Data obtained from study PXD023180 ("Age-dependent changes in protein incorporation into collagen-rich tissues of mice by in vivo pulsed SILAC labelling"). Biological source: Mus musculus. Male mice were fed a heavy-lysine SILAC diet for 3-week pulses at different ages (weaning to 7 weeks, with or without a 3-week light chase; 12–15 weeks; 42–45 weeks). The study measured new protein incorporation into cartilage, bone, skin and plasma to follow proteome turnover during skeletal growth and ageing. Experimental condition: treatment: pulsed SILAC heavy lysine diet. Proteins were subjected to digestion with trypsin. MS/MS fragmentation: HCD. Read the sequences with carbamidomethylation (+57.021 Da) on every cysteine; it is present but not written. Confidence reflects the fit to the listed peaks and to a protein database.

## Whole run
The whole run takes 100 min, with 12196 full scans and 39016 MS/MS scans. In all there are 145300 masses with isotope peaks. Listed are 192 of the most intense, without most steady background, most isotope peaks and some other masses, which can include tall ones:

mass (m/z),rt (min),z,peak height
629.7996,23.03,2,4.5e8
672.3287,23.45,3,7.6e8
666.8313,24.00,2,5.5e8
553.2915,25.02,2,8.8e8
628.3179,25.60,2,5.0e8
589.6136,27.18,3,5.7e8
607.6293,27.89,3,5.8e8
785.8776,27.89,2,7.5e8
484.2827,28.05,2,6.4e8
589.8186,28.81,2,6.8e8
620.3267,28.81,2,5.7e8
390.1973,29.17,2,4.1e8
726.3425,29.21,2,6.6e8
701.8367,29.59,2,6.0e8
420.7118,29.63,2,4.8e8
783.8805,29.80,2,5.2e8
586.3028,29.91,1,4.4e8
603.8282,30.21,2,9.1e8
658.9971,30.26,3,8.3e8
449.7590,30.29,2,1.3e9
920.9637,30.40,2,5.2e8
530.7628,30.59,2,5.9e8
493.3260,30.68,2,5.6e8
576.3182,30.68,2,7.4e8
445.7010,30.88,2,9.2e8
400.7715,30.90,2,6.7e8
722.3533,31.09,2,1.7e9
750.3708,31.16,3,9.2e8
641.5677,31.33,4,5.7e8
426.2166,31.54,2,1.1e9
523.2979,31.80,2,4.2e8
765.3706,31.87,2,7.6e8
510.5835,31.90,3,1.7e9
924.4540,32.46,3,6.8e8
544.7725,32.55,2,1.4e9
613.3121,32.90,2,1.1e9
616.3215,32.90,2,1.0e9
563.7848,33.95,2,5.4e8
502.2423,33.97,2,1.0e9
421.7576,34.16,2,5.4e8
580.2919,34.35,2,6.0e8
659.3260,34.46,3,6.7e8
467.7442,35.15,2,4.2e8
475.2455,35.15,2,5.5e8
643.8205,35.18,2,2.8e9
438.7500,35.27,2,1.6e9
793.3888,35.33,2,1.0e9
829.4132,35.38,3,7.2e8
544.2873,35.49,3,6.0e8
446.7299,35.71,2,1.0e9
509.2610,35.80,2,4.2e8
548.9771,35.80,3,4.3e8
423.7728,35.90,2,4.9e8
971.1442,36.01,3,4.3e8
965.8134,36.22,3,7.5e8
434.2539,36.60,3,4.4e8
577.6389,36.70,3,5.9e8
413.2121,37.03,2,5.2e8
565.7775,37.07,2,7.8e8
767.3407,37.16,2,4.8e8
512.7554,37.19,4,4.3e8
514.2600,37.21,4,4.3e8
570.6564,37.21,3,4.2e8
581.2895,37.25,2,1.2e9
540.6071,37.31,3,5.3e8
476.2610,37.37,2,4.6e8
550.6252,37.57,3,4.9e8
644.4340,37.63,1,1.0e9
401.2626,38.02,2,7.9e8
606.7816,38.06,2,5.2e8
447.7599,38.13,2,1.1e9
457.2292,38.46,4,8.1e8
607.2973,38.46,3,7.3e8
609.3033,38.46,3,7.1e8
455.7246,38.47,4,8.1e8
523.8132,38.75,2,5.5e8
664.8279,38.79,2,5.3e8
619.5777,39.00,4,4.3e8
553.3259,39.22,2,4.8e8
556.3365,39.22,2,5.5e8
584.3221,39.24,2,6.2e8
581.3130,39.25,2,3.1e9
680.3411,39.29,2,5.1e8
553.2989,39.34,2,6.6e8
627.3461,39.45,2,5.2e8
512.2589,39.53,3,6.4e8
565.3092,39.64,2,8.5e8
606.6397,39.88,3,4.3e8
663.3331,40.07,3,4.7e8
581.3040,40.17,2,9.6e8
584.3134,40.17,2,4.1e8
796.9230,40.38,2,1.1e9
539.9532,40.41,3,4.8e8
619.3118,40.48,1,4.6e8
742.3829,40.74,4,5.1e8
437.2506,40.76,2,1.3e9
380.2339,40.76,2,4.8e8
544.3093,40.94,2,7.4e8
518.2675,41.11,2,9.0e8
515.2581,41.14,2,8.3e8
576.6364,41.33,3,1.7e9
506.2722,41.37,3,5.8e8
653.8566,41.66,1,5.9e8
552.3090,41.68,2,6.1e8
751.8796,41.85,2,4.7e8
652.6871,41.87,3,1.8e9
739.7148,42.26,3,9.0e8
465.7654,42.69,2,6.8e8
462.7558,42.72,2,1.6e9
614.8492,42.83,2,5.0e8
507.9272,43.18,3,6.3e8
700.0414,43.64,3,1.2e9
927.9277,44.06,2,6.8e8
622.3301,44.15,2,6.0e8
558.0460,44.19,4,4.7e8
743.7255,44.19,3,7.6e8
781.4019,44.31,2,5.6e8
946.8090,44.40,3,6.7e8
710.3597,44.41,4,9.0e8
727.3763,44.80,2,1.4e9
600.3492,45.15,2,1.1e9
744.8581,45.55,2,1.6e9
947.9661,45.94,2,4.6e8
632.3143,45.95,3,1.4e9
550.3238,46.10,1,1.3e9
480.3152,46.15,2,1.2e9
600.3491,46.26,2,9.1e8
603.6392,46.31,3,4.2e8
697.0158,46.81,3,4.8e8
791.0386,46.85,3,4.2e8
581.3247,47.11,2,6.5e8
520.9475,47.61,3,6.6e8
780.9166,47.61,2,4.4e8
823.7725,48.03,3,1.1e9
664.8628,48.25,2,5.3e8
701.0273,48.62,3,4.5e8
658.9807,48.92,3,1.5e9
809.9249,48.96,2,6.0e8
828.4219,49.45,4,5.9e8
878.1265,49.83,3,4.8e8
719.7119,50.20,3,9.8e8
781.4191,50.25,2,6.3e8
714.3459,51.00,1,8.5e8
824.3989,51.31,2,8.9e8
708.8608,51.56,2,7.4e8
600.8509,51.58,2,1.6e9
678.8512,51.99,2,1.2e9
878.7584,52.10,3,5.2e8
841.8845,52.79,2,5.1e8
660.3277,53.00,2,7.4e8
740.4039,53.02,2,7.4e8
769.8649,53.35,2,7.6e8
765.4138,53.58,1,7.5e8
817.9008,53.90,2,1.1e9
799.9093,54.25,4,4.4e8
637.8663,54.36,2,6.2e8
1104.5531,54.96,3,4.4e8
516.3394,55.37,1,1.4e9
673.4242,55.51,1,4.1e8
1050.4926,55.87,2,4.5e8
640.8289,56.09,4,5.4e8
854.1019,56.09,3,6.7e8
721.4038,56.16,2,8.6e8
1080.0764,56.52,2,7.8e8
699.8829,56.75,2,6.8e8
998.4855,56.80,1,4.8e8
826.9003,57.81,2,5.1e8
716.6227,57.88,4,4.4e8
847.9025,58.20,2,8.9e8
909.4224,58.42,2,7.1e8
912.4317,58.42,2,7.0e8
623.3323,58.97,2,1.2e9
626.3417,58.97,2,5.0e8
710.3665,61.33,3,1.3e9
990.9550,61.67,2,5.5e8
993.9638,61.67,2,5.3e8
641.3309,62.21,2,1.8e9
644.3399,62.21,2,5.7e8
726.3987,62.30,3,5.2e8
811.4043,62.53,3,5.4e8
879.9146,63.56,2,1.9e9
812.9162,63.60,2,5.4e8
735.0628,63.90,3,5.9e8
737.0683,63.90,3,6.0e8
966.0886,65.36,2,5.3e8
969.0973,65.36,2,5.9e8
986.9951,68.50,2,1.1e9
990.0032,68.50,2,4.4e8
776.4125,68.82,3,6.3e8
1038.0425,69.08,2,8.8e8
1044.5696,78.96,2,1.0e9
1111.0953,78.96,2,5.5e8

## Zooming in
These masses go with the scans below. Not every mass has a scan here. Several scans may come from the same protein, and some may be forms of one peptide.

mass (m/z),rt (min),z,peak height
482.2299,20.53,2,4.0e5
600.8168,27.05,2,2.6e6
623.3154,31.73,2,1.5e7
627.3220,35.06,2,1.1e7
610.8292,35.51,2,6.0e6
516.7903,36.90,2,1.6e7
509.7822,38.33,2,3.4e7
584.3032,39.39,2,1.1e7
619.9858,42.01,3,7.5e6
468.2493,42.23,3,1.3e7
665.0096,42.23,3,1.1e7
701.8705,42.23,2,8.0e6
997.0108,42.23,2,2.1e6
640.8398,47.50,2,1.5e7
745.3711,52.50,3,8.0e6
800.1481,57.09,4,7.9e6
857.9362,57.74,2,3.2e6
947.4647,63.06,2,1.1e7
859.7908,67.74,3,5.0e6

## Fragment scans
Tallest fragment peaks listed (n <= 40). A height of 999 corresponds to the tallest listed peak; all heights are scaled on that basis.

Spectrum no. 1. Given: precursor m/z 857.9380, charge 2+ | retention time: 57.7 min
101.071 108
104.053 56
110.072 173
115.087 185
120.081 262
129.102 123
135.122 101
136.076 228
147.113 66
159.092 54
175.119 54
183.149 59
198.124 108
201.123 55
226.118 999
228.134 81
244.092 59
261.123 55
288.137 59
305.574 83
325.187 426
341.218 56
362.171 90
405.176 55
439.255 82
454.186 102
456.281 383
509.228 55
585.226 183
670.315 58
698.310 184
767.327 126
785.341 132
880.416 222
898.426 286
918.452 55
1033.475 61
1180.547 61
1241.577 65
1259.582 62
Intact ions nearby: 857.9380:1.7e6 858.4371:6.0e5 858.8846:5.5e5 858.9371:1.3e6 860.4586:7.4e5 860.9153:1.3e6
Peak labels:
m/z 456.281: y4
m/z 454.186: b4
m/z 585.226: b5
m/z 698.310: b6
m/z 785.341: b7
m/z 898.426: b8
m/z 1259.582: b11
m/z 341.218: y3-H2O
m/z 439.255: y4-NH3
m/z 767.327: b7-H2O
m/z 880.416: b8-H2O
m/z 1241.577: b11-H2O
m/z 670.315: b12-NH3++
m/z 198.124: internal-PQ-CO
m/z 201.123: internal-IS
m/z 226.118: internal-PQ
m/z 228.134: internal-QV
m/z 261.123: internal-PY
m/z 325.187: internal-PQV
m/z 362.171: internal-PYT
m/z 101.071: Imm-Q
m/z 104.053: Imm-M
m/z 110.072: Imm-H
m/z 136.076: Imm-Y
Peptide candidates:
1) MQGHMISLPYTPQVL - 90%
Protein: Nebulin (Neb, A0A571BF58)

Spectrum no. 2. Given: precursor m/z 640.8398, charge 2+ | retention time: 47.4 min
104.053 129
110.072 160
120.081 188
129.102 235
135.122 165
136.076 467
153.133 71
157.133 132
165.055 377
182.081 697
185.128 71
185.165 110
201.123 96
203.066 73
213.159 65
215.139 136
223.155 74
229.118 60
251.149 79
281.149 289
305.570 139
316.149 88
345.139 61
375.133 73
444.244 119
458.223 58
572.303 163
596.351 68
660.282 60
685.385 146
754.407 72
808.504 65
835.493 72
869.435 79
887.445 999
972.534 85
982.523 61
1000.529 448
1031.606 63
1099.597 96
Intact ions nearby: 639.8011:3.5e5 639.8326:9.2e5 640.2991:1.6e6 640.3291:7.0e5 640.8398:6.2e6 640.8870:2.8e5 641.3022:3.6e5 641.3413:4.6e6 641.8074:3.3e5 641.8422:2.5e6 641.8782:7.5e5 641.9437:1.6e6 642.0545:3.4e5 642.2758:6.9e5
Peak labels:
m/z 182.081: y1
m/z 281.149: y2
m/z 444.244: b4
m/z 572.303: b5
m/z 685.385: b6
m/z 887.445: b8
m/z 1000.529: b9
m/z 1099.597: b10
m/z 754.407: b7-H2O
m/z 869.435: b8-H2O
m/z 982.523: b9-H2O
m/z 972.534: a9
m/z 185.165: internal-IV-CO
m/z 201.123: internal-VT
m/z 203.066: internal-SD
m/z 213.159: internal-IV
m/z 229.118: internal-DI
m/z 316.149: internal-VTD
m/z 345.139: internal-TDQ
m/z 458.223: internal-TDQI
m/z 136.076: Imm-Y
Peptide candidates:
1) KVTDQISDIVY - 99%
Protein: Nebulin (Neb, A0A571BF58)

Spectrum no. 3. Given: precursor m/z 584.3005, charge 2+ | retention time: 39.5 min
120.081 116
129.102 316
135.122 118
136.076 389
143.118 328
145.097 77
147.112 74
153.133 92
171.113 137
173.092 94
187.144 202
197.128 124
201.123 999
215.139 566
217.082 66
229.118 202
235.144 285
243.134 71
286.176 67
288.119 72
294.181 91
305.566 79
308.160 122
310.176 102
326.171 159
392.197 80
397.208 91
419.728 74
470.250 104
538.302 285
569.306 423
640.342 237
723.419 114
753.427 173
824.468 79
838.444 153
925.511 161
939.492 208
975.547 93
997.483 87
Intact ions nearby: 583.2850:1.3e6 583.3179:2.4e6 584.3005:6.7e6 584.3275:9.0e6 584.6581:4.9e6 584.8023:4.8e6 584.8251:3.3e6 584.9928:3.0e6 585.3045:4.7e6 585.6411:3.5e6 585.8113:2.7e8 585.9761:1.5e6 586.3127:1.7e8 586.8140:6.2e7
Peak labels:
m/z 310.176: y2
m/z 997.483: y9
m/z 171.113: b2
m/z 143.118: a2
m/z 136.076: Imm-Y
Peptide candidates:
1) AVTDAVSDVKY - 25%
2) other - 75%
Protein: Nebulin (Neb, A0A571BF58), if the peptide is right

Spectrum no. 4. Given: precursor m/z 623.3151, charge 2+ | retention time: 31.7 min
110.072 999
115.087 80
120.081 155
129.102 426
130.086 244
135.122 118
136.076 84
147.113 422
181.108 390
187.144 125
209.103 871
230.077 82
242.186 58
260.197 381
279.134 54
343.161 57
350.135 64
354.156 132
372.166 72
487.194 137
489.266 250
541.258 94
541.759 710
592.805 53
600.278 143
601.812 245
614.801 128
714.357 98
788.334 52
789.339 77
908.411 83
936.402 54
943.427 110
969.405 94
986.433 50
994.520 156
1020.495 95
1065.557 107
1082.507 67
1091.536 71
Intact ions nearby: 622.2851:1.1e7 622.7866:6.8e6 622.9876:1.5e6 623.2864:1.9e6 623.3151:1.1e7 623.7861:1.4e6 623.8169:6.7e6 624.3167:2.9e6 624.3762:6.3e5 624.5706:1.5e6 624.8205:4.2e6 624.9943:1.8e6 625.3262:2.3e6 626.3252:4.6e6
Peak labels:
m/z 147.113: y1
m/z 260.197: y2
m/z 489.266: y4
m/z 209.103: b2
m/z 372.166: b3
m/z 487.194: b4
m/z 600.278: b5
m/z 986.433: b8
m/z 129.102: y1-H2O
m/z 130.086: y1-NH3
m/z 242.186: y2-H2O
m/z 1020.495: y8-NH3
m/z 1091.536: y9-NH3
m/z 354.156: b3-H2O
m/z 969.405: b8-NH3
m/z 541.258: b9-H2O++
m/z 181.108: a2
m/z 614.801: p-NH3++
m/z 230.077: internal-ND
m/z 343.161: internal-NDI
m/z 350.135: internal-AYD
m/z 110.072: Imm-H
m/z 136.076: Imm-Y
Peptide candidates:
1) HAYDLR[Deamidated]NDIK - 90%
Protein: Nebulin (Neb, A0A571BF58)

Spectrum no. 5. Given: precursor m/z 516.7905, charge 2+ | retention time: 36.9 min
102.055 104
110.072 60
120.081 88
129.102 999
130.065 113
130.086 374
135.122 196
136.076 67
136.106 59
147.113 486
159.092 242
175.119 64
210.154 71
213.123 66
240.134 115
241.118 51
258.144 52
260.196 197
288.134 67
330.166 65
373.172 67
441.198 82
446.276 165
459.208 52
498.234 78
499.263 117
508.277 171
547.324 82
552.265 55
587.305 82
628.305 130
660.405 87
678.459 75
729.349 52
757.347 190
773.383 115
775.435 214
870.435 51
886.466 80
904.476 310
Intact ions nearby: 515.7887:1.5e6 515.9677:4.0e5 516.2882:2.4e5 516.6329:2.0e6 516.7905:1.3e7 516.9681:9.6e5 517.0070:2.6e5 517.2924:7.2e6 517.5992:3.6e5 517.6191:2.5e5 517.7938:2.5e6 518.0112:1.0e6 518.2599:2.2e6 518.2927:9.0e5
Peak labels:
m/z 147.113: y1
m/z 260.196: y2
m/z 446.276: y3
m/z 547.324: y4
m/z 660.405: y5
m/z 775.435: y6
m/z 904.476: y7
m/z 258.144: b2
m/z 373.172: b3
m/z 587.305: b5
m/z 773.383: b6
m/z 886.466: b7
m/z 129.102: y1-H2O
m/z 130.086: y1-NH3
m/z 240.134: b2-H2O
m/z 241.118: b2-NH3
m/z 508.277: p-NH3++
m/z 288.134: internal-TW
m/z 330.166: internal-DLT
m/z 459.208: internal-EDLT
m/z 102.055: Imm-E
m/z 159.092: Imm-W
Peptide candidates:
1) KEDLTWLK - 99%
Protein: Nebulin (Neb, A0A571BF58)

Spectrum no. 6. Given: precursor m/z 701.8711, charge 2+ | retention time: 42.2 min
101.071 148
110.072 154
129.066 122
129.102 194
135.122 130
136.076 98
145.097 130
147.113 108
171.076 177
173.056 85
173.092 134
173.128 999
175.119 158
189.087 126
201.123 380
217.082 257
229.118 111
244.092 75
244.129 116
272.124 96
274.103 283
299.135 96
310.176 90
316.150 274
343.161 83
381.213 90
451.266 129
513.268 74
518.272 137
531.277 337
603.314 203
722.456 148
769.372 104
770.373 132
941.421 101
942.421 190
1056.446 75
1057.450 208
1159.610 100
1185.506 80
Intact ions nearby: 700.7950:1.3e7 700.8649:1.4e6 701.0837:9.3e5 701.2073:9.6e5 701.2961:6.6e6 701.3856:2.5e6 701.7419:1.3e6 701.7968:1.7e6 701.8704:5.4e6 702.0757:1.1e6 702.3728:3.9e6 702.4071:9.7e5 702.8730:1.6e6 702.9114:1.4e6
Peak labels:
m/z 147.113: y1
m/z 310.176: y2
m/z 381.213: y3
m/z 518.272: y4
m/z 201.123: b2
m/z 316.150: b3
m/z 129.102: y1-H2O
m/z 173.128: a2
m/z 110.072: Imm-H
m/z 136.076: Imm-Y
Peptide candidates:
1) TVDLDR[Deamidated]ALHAYK - 85%
2) other - 15%
Protein: Nebulin (Neb, A0A571BF58)

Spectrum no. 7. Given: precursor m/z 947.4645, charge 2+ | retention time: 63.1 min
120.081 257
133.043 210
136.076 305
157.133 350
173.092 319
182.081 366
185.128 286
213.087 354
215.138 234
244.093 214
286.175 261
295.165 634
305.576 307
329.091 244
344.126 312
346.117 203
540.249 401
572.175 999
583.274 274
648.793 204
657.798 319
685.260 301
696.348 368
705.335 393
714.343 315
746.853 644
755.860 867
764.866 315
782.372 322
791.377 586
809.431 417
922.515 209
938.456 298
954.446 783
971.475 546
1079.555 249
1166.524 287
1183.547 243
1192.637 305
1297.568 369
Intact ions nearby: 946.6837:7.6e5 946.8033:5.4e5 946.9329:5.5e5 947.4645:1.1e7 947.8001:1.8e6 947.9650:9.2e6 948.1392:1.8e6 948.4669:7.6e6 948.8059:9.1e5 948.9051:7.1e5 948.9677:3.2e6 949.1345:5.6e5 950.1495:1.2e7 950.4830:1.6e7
Peak labels:
m/z 182.081: y1
m/z 295.165: y2
m/z 1079.555: y9
m/z 1192.637: y10
m/z 346.117: b3
m/z 971.475: b8
m/z 1183.547: b10
m/z 657.798: b11++
m/z 714.343: b12++
m/z 764.866: b13++
m/z 329.091: b3-NH3
m/z 572.175: b5-NH3
m/z 685.260: b6-NH3
m/z 954.446: b8-NH3
m/z 1166.524: b10-NH3
m/z 583.274: b10-H2O++
m/z 1297.568: b11-NH3
m/z 648.793: b11-H2O++
m/z 705.335: b12-H2O++
m/z 755.860: b13-H2O++
m/z 791.377: b14-H2O++
m/z 938.456: p-H2O++
m/z 157.133: internal-AL-CO
m/z 173.092: internal-TA
m/z 185.128: internal-AL
m/z 213.087: internal-PD
m/z 215.138: internal-LT
m/z 244.093: internal-NE
m/z 286.175: internal-LTA
m/z 344.126: internal-PDM
m/z 133.043: Imm-C(cam)
m/z 136.076: Imm-Y
Peptide candidates:
1) QGCNEILRPDMLTALY - 99%
Protein: Nebulin (Neb, A0A571BF58)

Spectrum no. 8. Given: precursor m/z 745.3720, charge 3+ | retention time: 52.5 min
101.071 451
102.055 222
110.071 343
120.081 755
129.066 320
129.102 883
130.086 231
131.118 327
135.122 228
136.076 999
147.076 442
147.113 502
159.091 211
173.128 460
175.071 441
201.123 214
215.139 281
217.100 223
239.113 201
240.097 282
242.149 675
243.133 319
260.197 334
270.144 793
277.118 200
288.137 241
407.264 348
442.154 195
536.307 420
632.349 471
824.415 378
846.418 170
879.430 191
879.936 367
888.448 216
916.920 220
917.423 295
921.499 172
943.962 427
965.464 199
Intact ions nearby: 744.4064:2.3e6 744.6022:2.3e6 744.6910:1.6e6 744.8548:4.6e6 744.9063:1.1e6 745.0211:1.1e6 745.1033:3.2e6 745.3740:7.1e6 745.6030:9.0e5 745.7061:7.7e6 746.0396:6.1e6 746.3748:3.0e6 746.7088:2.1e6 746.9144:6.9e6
Peak labels:
m/z 147.113: y1
m/z 260.197: y2
m/z 407.264: y3
m/z 536.307: y4
m/z 921.499: y7
m/z 175.071: b2
m/z 129.102: y1-H2O
m/z 130.086: y1-NH3
m/z 965.464: y15-NH3++
m/z 270.144: b3-H2O
m/z 147.076: a2
m/z 101.071: Imm-Q
m/z 102.055: Imm-E
m/z 120.081: Imm-F
m/z 136.076: Imm-Y
Peptide candidates:
1) SSLQQSDFEYKLDR[Deamidated]EFLK - 40%
2) other - 60%
Protein: Nebulin (Neb, A0A571BF58), if the peptide is right

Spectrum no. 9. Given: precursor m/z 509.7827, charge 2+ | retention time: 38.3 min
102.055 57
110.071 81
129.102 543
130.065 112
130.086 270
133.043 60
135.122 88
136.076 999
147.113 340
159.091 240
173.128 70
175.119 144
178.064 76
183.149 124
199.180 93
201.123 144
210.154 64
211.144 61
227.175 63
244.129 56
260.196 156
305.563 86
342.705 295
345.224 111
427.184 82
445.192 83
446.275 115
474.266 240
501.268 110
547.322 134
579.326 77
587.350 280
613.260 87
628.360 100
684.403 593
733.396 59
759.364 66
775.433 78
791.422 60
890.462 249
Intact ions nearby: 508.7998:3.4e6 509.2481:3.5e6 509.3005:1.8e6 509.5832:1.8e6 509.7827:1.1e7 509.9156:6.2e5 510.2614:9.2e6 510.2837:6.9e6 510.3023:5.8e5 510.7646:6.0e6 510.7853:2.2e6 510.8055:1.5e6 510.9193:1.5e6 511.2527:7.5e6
Peak labels:
m/z 147.113: y1
m/z 260.196: y2
m/z 446.275: y3
m/z 547.322: y4
m/z 775.433: y6
m/z 890.462: y7
m/z 244.129: b2
m/z 759.364: b6
m/z 129.102: y1-H2O
m/z 130.086: y1-NH3
m/z 501.268: p-NH3++
m/z 445.192: internal-DDLT
m/z 159.091: Imm-W
Peptide candidates:
1) KDDLTWLK - 99%
Protein: Nebulin (Neb, A0A571BF58)

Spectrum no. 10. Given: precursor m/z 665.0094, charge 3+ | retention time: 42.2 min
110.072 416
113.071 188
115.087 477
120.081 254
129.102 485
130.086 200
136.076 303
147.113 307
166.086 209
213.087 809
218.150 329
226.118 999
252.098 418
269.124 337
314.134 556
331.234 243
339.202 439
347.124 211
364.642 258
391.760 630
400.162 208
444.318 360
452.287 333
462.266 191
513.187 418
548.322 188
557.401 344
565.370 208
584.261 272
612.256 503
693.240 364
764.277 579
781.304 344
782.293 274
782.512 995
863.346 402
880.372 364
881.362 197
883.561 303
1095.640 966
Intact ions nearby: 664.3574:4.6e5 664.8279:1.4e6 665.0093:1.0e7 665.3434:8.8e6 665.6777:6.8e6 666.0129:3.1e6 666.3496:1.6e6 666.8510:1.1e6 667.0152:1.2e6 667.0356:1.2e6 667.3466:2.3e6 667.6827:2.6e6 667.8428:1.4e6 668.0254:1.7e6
Peak labels:
m/z 147.113: y1
m/z 218.150: y2
m/z 331.234: y3
m/z 444.318: y4
m/z 557.401: y5
m/z 782.512: y7
m/z 391.760: y7++
m/z 883.561: y8
m/z 1095.640: y10
m/z 548.322: y10++
m/z 364.642: b6++
m/z 400.162: b7++
m/z 129.102: y1-H2O
m/z 130.086: y1-NH3
m/z 269.124: b2-H2O
m/z 781.304: b7-H2O
m/z 782.293: b7-NH3
m/z 880.372: b8-H2O
m/z 881.362: b8-NH3
m/z 213.087: internal-PD
m/z 226.118: internal-PQ
m/z 314.134: internal-PDT
m/z 339.202: internal-PQI
m/z 452.287: internal-PQIL
m/z 565.370: internal-PQILL
m/z 110.072: Imm-H
Peptide candidates:
1) ER[Deamidated]GSCHAVPDTPQILLAK - 90%
Protein: Nebulin (Neb, A0A571BF58)

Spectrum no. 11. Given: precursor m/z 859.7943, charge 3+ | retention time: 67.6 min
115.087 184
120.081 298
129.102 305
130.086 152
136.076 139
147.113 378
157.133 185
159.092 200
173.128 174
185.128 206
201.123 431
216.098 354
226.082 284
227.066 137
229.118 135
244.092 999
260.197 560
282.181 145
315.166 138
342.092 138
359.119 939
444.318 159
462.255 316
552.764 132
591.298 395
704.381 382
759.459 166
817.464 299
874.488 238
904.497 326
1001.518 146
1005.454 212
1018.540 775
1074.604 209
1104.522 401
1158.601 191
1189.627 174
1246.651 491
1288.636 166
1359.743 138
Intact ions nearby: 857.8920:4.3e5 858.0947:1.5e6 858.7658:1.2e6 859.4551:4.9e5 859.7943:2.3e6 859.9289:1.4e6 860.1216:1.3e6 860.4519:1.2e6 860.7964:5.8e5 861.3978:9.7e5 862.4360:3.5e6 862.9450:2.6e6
Peak labels:
m/z 147.113: y1
m/z 260.197: y2
m/z 462.255: y4
m/z 591.298: y5
m/z 704.381: y6
m/z 817.464: y7
m/z 904.497: y8
m/z 1018.540: y9
m/z 201.123: b2
m/z 1005.454: b9
m/z 1104.522: b10
m/z 552.764: b10++
m/z 1288.636: b12
m/z 129.102: y1-H2O
m/z 130.086: y1-NH3
m/z 1001.518: y9-NH3
m/z 282.181: b3-H2O
m/z 173.128: a2
m/z 157.133: internal-LA-CO
m/z 185.128: internal-LA
m/z 229.118: internal-DL
m/z 315.166: internal-NSL
Peptide candidates:
1) LSVTDDKDMVLALRNSLIESDLK at M+2 - 65%
2) LSVTDDKDMVLALRN[Deamidated]SLIESDLK at M+1 - 30%
Either deamidation, or the instrument picked a heavier isotope.
Protein: Nebulin (Neb, A0A571BF58)

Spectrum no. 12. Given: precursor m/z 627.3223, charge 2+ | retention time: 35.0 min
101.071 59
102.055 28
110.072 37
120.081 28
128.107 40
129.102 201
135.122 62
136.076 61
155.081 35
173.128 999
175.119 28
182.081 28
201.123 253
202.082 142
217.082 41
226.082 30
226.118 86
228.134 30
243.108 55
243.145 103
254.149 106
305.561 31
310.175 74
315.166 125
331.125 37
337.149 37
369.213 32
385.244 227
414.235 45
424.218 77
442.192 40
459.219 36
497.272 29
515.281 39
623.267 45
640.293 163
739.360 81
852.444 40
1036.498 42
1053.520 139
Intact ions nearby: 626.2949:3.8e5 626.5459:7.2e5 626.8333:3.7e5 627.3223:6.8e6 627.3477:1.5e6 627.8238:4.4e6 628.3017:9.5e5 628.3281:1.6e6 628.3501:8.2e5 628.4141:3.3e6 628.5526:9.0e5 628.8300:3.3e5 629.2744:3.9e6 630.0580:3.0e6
Peak labels:
m/z 182.081: y1
m/z 310.175: y2
m/z 424.218: y3
m/z 640.293: y5
m/z 739.360: y6
m/z 852.444: y7
m/z 1053.520: y9
m/z 201.123: b2
m/z 515.281: b5
m/z 623.267: y5-NH3
m/z 1036.498: y9-NH3
m/z 497.272: b5-H2O
m/z 173.128: a2
m/z 202.082: internal-SN
m/z 217.082: internal-SE
m/z 228.134: internal-NL
m/z 243.145: internal-NK
m/z 315.166: internal-SNL
m/z 331.125: internal-SEN
m/z 414.235: internal-VSNL
m/z 459.219: internal-SENK
m/z 102.055: Imm-E
m/z 136.076: Imm-Y
Peptide candidates:
1) TVSNLVSENKY - 99%
Protein: Nebulin (Neb, A0A571BF58)

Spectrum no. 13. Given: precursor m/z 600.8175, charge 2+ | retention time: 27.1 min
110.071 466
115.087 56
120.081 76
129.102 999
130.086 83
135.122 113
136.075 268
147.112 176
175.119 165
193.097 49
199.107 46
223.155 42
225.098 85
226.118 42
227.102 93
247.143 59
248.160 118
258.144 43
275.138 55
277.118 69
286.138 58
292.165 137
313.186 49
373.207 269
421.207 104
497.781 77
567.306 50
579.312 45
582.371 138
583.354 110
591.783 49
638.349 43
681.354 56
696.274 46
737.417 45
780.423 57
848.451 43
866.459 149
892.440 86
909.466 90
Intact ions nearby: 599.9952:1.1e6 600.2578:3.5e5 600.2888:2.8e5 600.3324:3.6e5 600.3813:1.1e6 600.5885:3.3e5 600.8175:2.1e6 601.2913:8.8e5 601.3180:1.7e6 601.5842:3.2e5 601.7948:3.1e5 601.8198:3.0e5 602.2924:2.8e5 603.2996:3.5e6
Peak labels:
m/z 147.112: y1
m/z 248.160: y2
m/z 681.354: y5
m/z 780.423: y6
m/z 909.466: y7
m/z 292.165: b2
m/z 421.207: b3
m/z 129.102: y1-H2O
m/z 130.086: y1-NH3
m/z 892.440: y7-NH3
m/z 275.138: b2-NH3
m/z 120.081: Imm-F
m/z 136.075: Imm-Y
Peptide candidates:
1) YKEVFER[Deamidated]TK - 85%
2) other - 15%
Protein: Nebulin (Neb, A0A571BF58)

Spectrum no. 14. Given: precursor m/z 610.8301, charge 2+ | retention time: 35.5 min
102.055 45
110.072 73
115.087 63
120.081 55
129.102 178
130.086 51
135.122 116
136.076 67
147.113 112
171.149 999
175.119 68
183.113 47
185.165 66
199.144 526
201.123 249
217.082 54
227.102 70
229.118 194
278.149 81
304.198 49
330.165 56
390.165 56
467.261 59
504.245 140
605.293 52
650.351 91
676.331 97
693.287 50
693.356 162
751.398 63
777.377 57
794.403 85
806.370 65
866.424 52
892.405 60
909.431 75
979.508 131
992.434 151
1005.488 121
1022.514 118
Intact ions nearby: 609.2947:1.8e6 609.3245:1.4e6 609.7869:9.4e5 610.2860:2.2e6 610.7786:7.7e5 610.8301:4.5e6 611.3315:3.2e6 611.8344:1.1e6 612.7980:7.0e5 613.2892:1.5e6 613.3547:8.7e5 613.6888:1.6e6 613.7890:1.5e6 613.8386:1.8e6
Peak labels:
m/z 147.113: y1
m/z 304.198: y2
m/z 467.261: y3
m/z 693.356: y5
m/z 794.403: y6
m/z 909.431: y7
m/z 1022.514: y8
m/z 199.144: b2
m/z 129.102: y1-H2O
m/z 130.086: y1-NH3
m/z 676.331: y5-NH3
m/z 777.377: y6-NH3
m/z 892.405: y7-NH3
m/z 1005.488: y8-NH3
m/z 171.149: a2
m/z 201.123: internal-LD-CO
m/z 217.082: internal-DT
m/z 227.102: internal-PE
m/z 229.118: internal-LD
m/z 330.165: internal-LDT
m/z 390.165: internal-PEY
m/z 102.055: Imm-E
m/z 136.076: Imm-Y
Peptide candidates:
1) VVLDTPEYR[Deamidated]K - 90%
Protein: Nebulin (Neb, A0A571BF58)

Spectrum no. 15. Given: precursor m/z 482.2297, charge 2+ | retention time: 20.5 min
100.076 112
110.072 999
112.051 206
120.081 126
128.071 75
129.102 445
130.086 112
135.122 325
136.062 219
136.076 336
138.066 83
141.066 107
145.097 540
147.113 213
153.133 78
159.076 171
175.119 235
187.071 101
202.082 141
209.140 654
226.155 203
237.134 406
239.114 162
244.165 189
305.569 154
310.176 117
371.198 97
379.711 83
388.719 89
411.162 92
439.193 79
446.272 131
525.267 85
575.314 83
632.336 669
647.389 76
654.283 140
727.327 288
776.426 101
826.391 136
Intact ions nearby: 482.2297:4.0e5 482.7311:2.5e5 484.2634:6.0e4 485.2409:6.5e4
Peak labels:
m/z 147.113: y1
m/z 310.176: y2
m/z 525.267: y4
m/z 727.327: y6
m/z 826.391: y7
m/z 237.134: b2
m/z 439.193: b4
m/z 654.283: b6
m/z 129.102: y1-H2O
m/z 130.086: y1-NH3
m/z 209.140: a2
m/z 110.072: Imm-H
m/z 136.076: Imm-Y
Peptide candidates:
1) HVSDTNYK - 99%
Protein: Nebulin (Neb, A0A571BF58)

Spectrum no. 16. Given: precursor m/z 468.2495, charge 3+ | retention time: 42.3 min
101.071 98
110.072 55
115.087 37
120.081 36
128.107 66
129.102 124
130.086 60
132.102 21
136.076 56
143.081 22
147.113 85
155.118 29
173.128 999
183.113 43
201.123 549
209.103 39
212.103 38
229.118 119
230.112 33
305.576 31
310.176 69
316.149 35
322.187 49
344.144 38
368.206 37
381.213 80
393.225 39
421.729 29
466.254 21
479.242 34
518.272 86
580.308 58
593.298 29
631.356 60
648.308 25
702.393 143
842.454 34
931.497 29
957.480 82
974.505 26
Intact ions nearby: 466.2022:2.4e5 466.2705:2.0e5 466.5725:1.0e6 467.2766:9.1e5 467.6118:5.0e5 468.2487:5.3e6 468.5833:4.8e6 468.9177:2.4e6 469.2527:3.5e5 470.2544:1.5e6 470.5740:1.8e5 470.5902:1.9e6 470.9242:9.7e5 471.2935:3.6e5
Same neutral mass as scan 6, in a different charge state and at about the same time. Shared peaks include that scan's b2, b3, y1, y2, y3 and y4.
Peak labels:
m/z 147.113: y1
m/z 310.176: y2
m/z 381.213: y3
m/z 518.272: y4
m/z 631.356: y5
m/z 702.393: y6
m/z 974.505: y8
m/z 201.123: b2
m/z 316.149: b3
m/z 129.102: y1-H2O
m/z 130.086: y1-NH3
m/z 842.454: y7-NH3
m/z 421.729: y7-NH3++
m/z 957.480: y8-NH3
m/z 479.242: y8-NH3++
m/z 593.298: y10-NH3++
m/z 183.113: b2-H2O
m/z 173.128: a2
m/z 209.103: internal-HA
m/z 229.118: internal-DL
m/z 322.187: internal-ALH
m/z 344.144: internal-DLD
m/z 393.225: internal-ALHA
m/z 110.072: Imm-H
m/z 136.076: Imm-Y
Peptide candidates:
1) TVDLDR[Deamidated]ALHAYK - 90%
Protein: Nebulin (Neb, A0A571BF58)

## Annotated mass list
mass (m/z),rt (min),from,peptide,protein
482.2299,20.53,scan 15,HVSDTNYK,Neb
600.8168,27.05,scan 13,YKEVFER[Deamidated]TK,Neb
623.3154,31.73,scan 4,HAYDLR[Deamidated]NDIK,Neb
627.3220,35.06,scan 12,TVSNLVSENKY,Neb
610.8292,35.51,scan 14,VVLDTPEYR[Deamidated]K,Neb
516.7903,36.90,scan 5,KEDLTWLK,Neb
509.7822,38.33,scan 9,KDDLTWLK,Neb
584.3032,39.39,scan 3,AVTDAVSDVKY (only a guess),"Neb, if the peptide is right"
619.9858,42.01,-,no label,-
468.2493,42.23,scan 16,TVDLDR[Deamidated]ALHAYK,Neb
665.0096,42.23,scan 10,ER[Deamidated]GSCHAVPDTPQILLAK,Neb
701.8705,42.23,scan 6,TVDLDR[Deamidated]ALHAYK,Neb
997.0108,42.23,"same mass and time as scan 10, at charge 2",ER[Deamidated]GSCHAVPDTPQILLAK,Neb
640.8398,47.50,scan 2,KVTDQISDIVY,Neb
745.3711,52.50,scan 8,SSLQQSDFEYKLDR[Deamidated]EFLK (only a guess),"Neb, if the peptide is right"
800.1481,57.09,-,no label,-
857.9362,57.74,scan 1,MQGHMISLPYTPQVL,Neb
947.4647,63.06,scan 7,QGCNEILRPDMLTALY,Neb
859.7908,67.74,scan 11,LSVTDDKDMVLALRNSLIESDLK at M+2 (uncertain),Neb

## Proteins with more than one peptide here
- Scans 1, 2, 4, 5, 6, 7, 9, 10, 11, 12, 13, 14, 15 and 16: 13 peptides of Nebulin (Neb, A0A571BF58). These scans cover residues 5558-5576, 5593-5602, 5656-5667, 5787-5801, 5863-5872, 6061-6068, 6095-6103, 6175-6190, 6353-6375, 6383-6411 and 6442-6449 of its 7523 residues. Scans 3 and 8 may belong here too.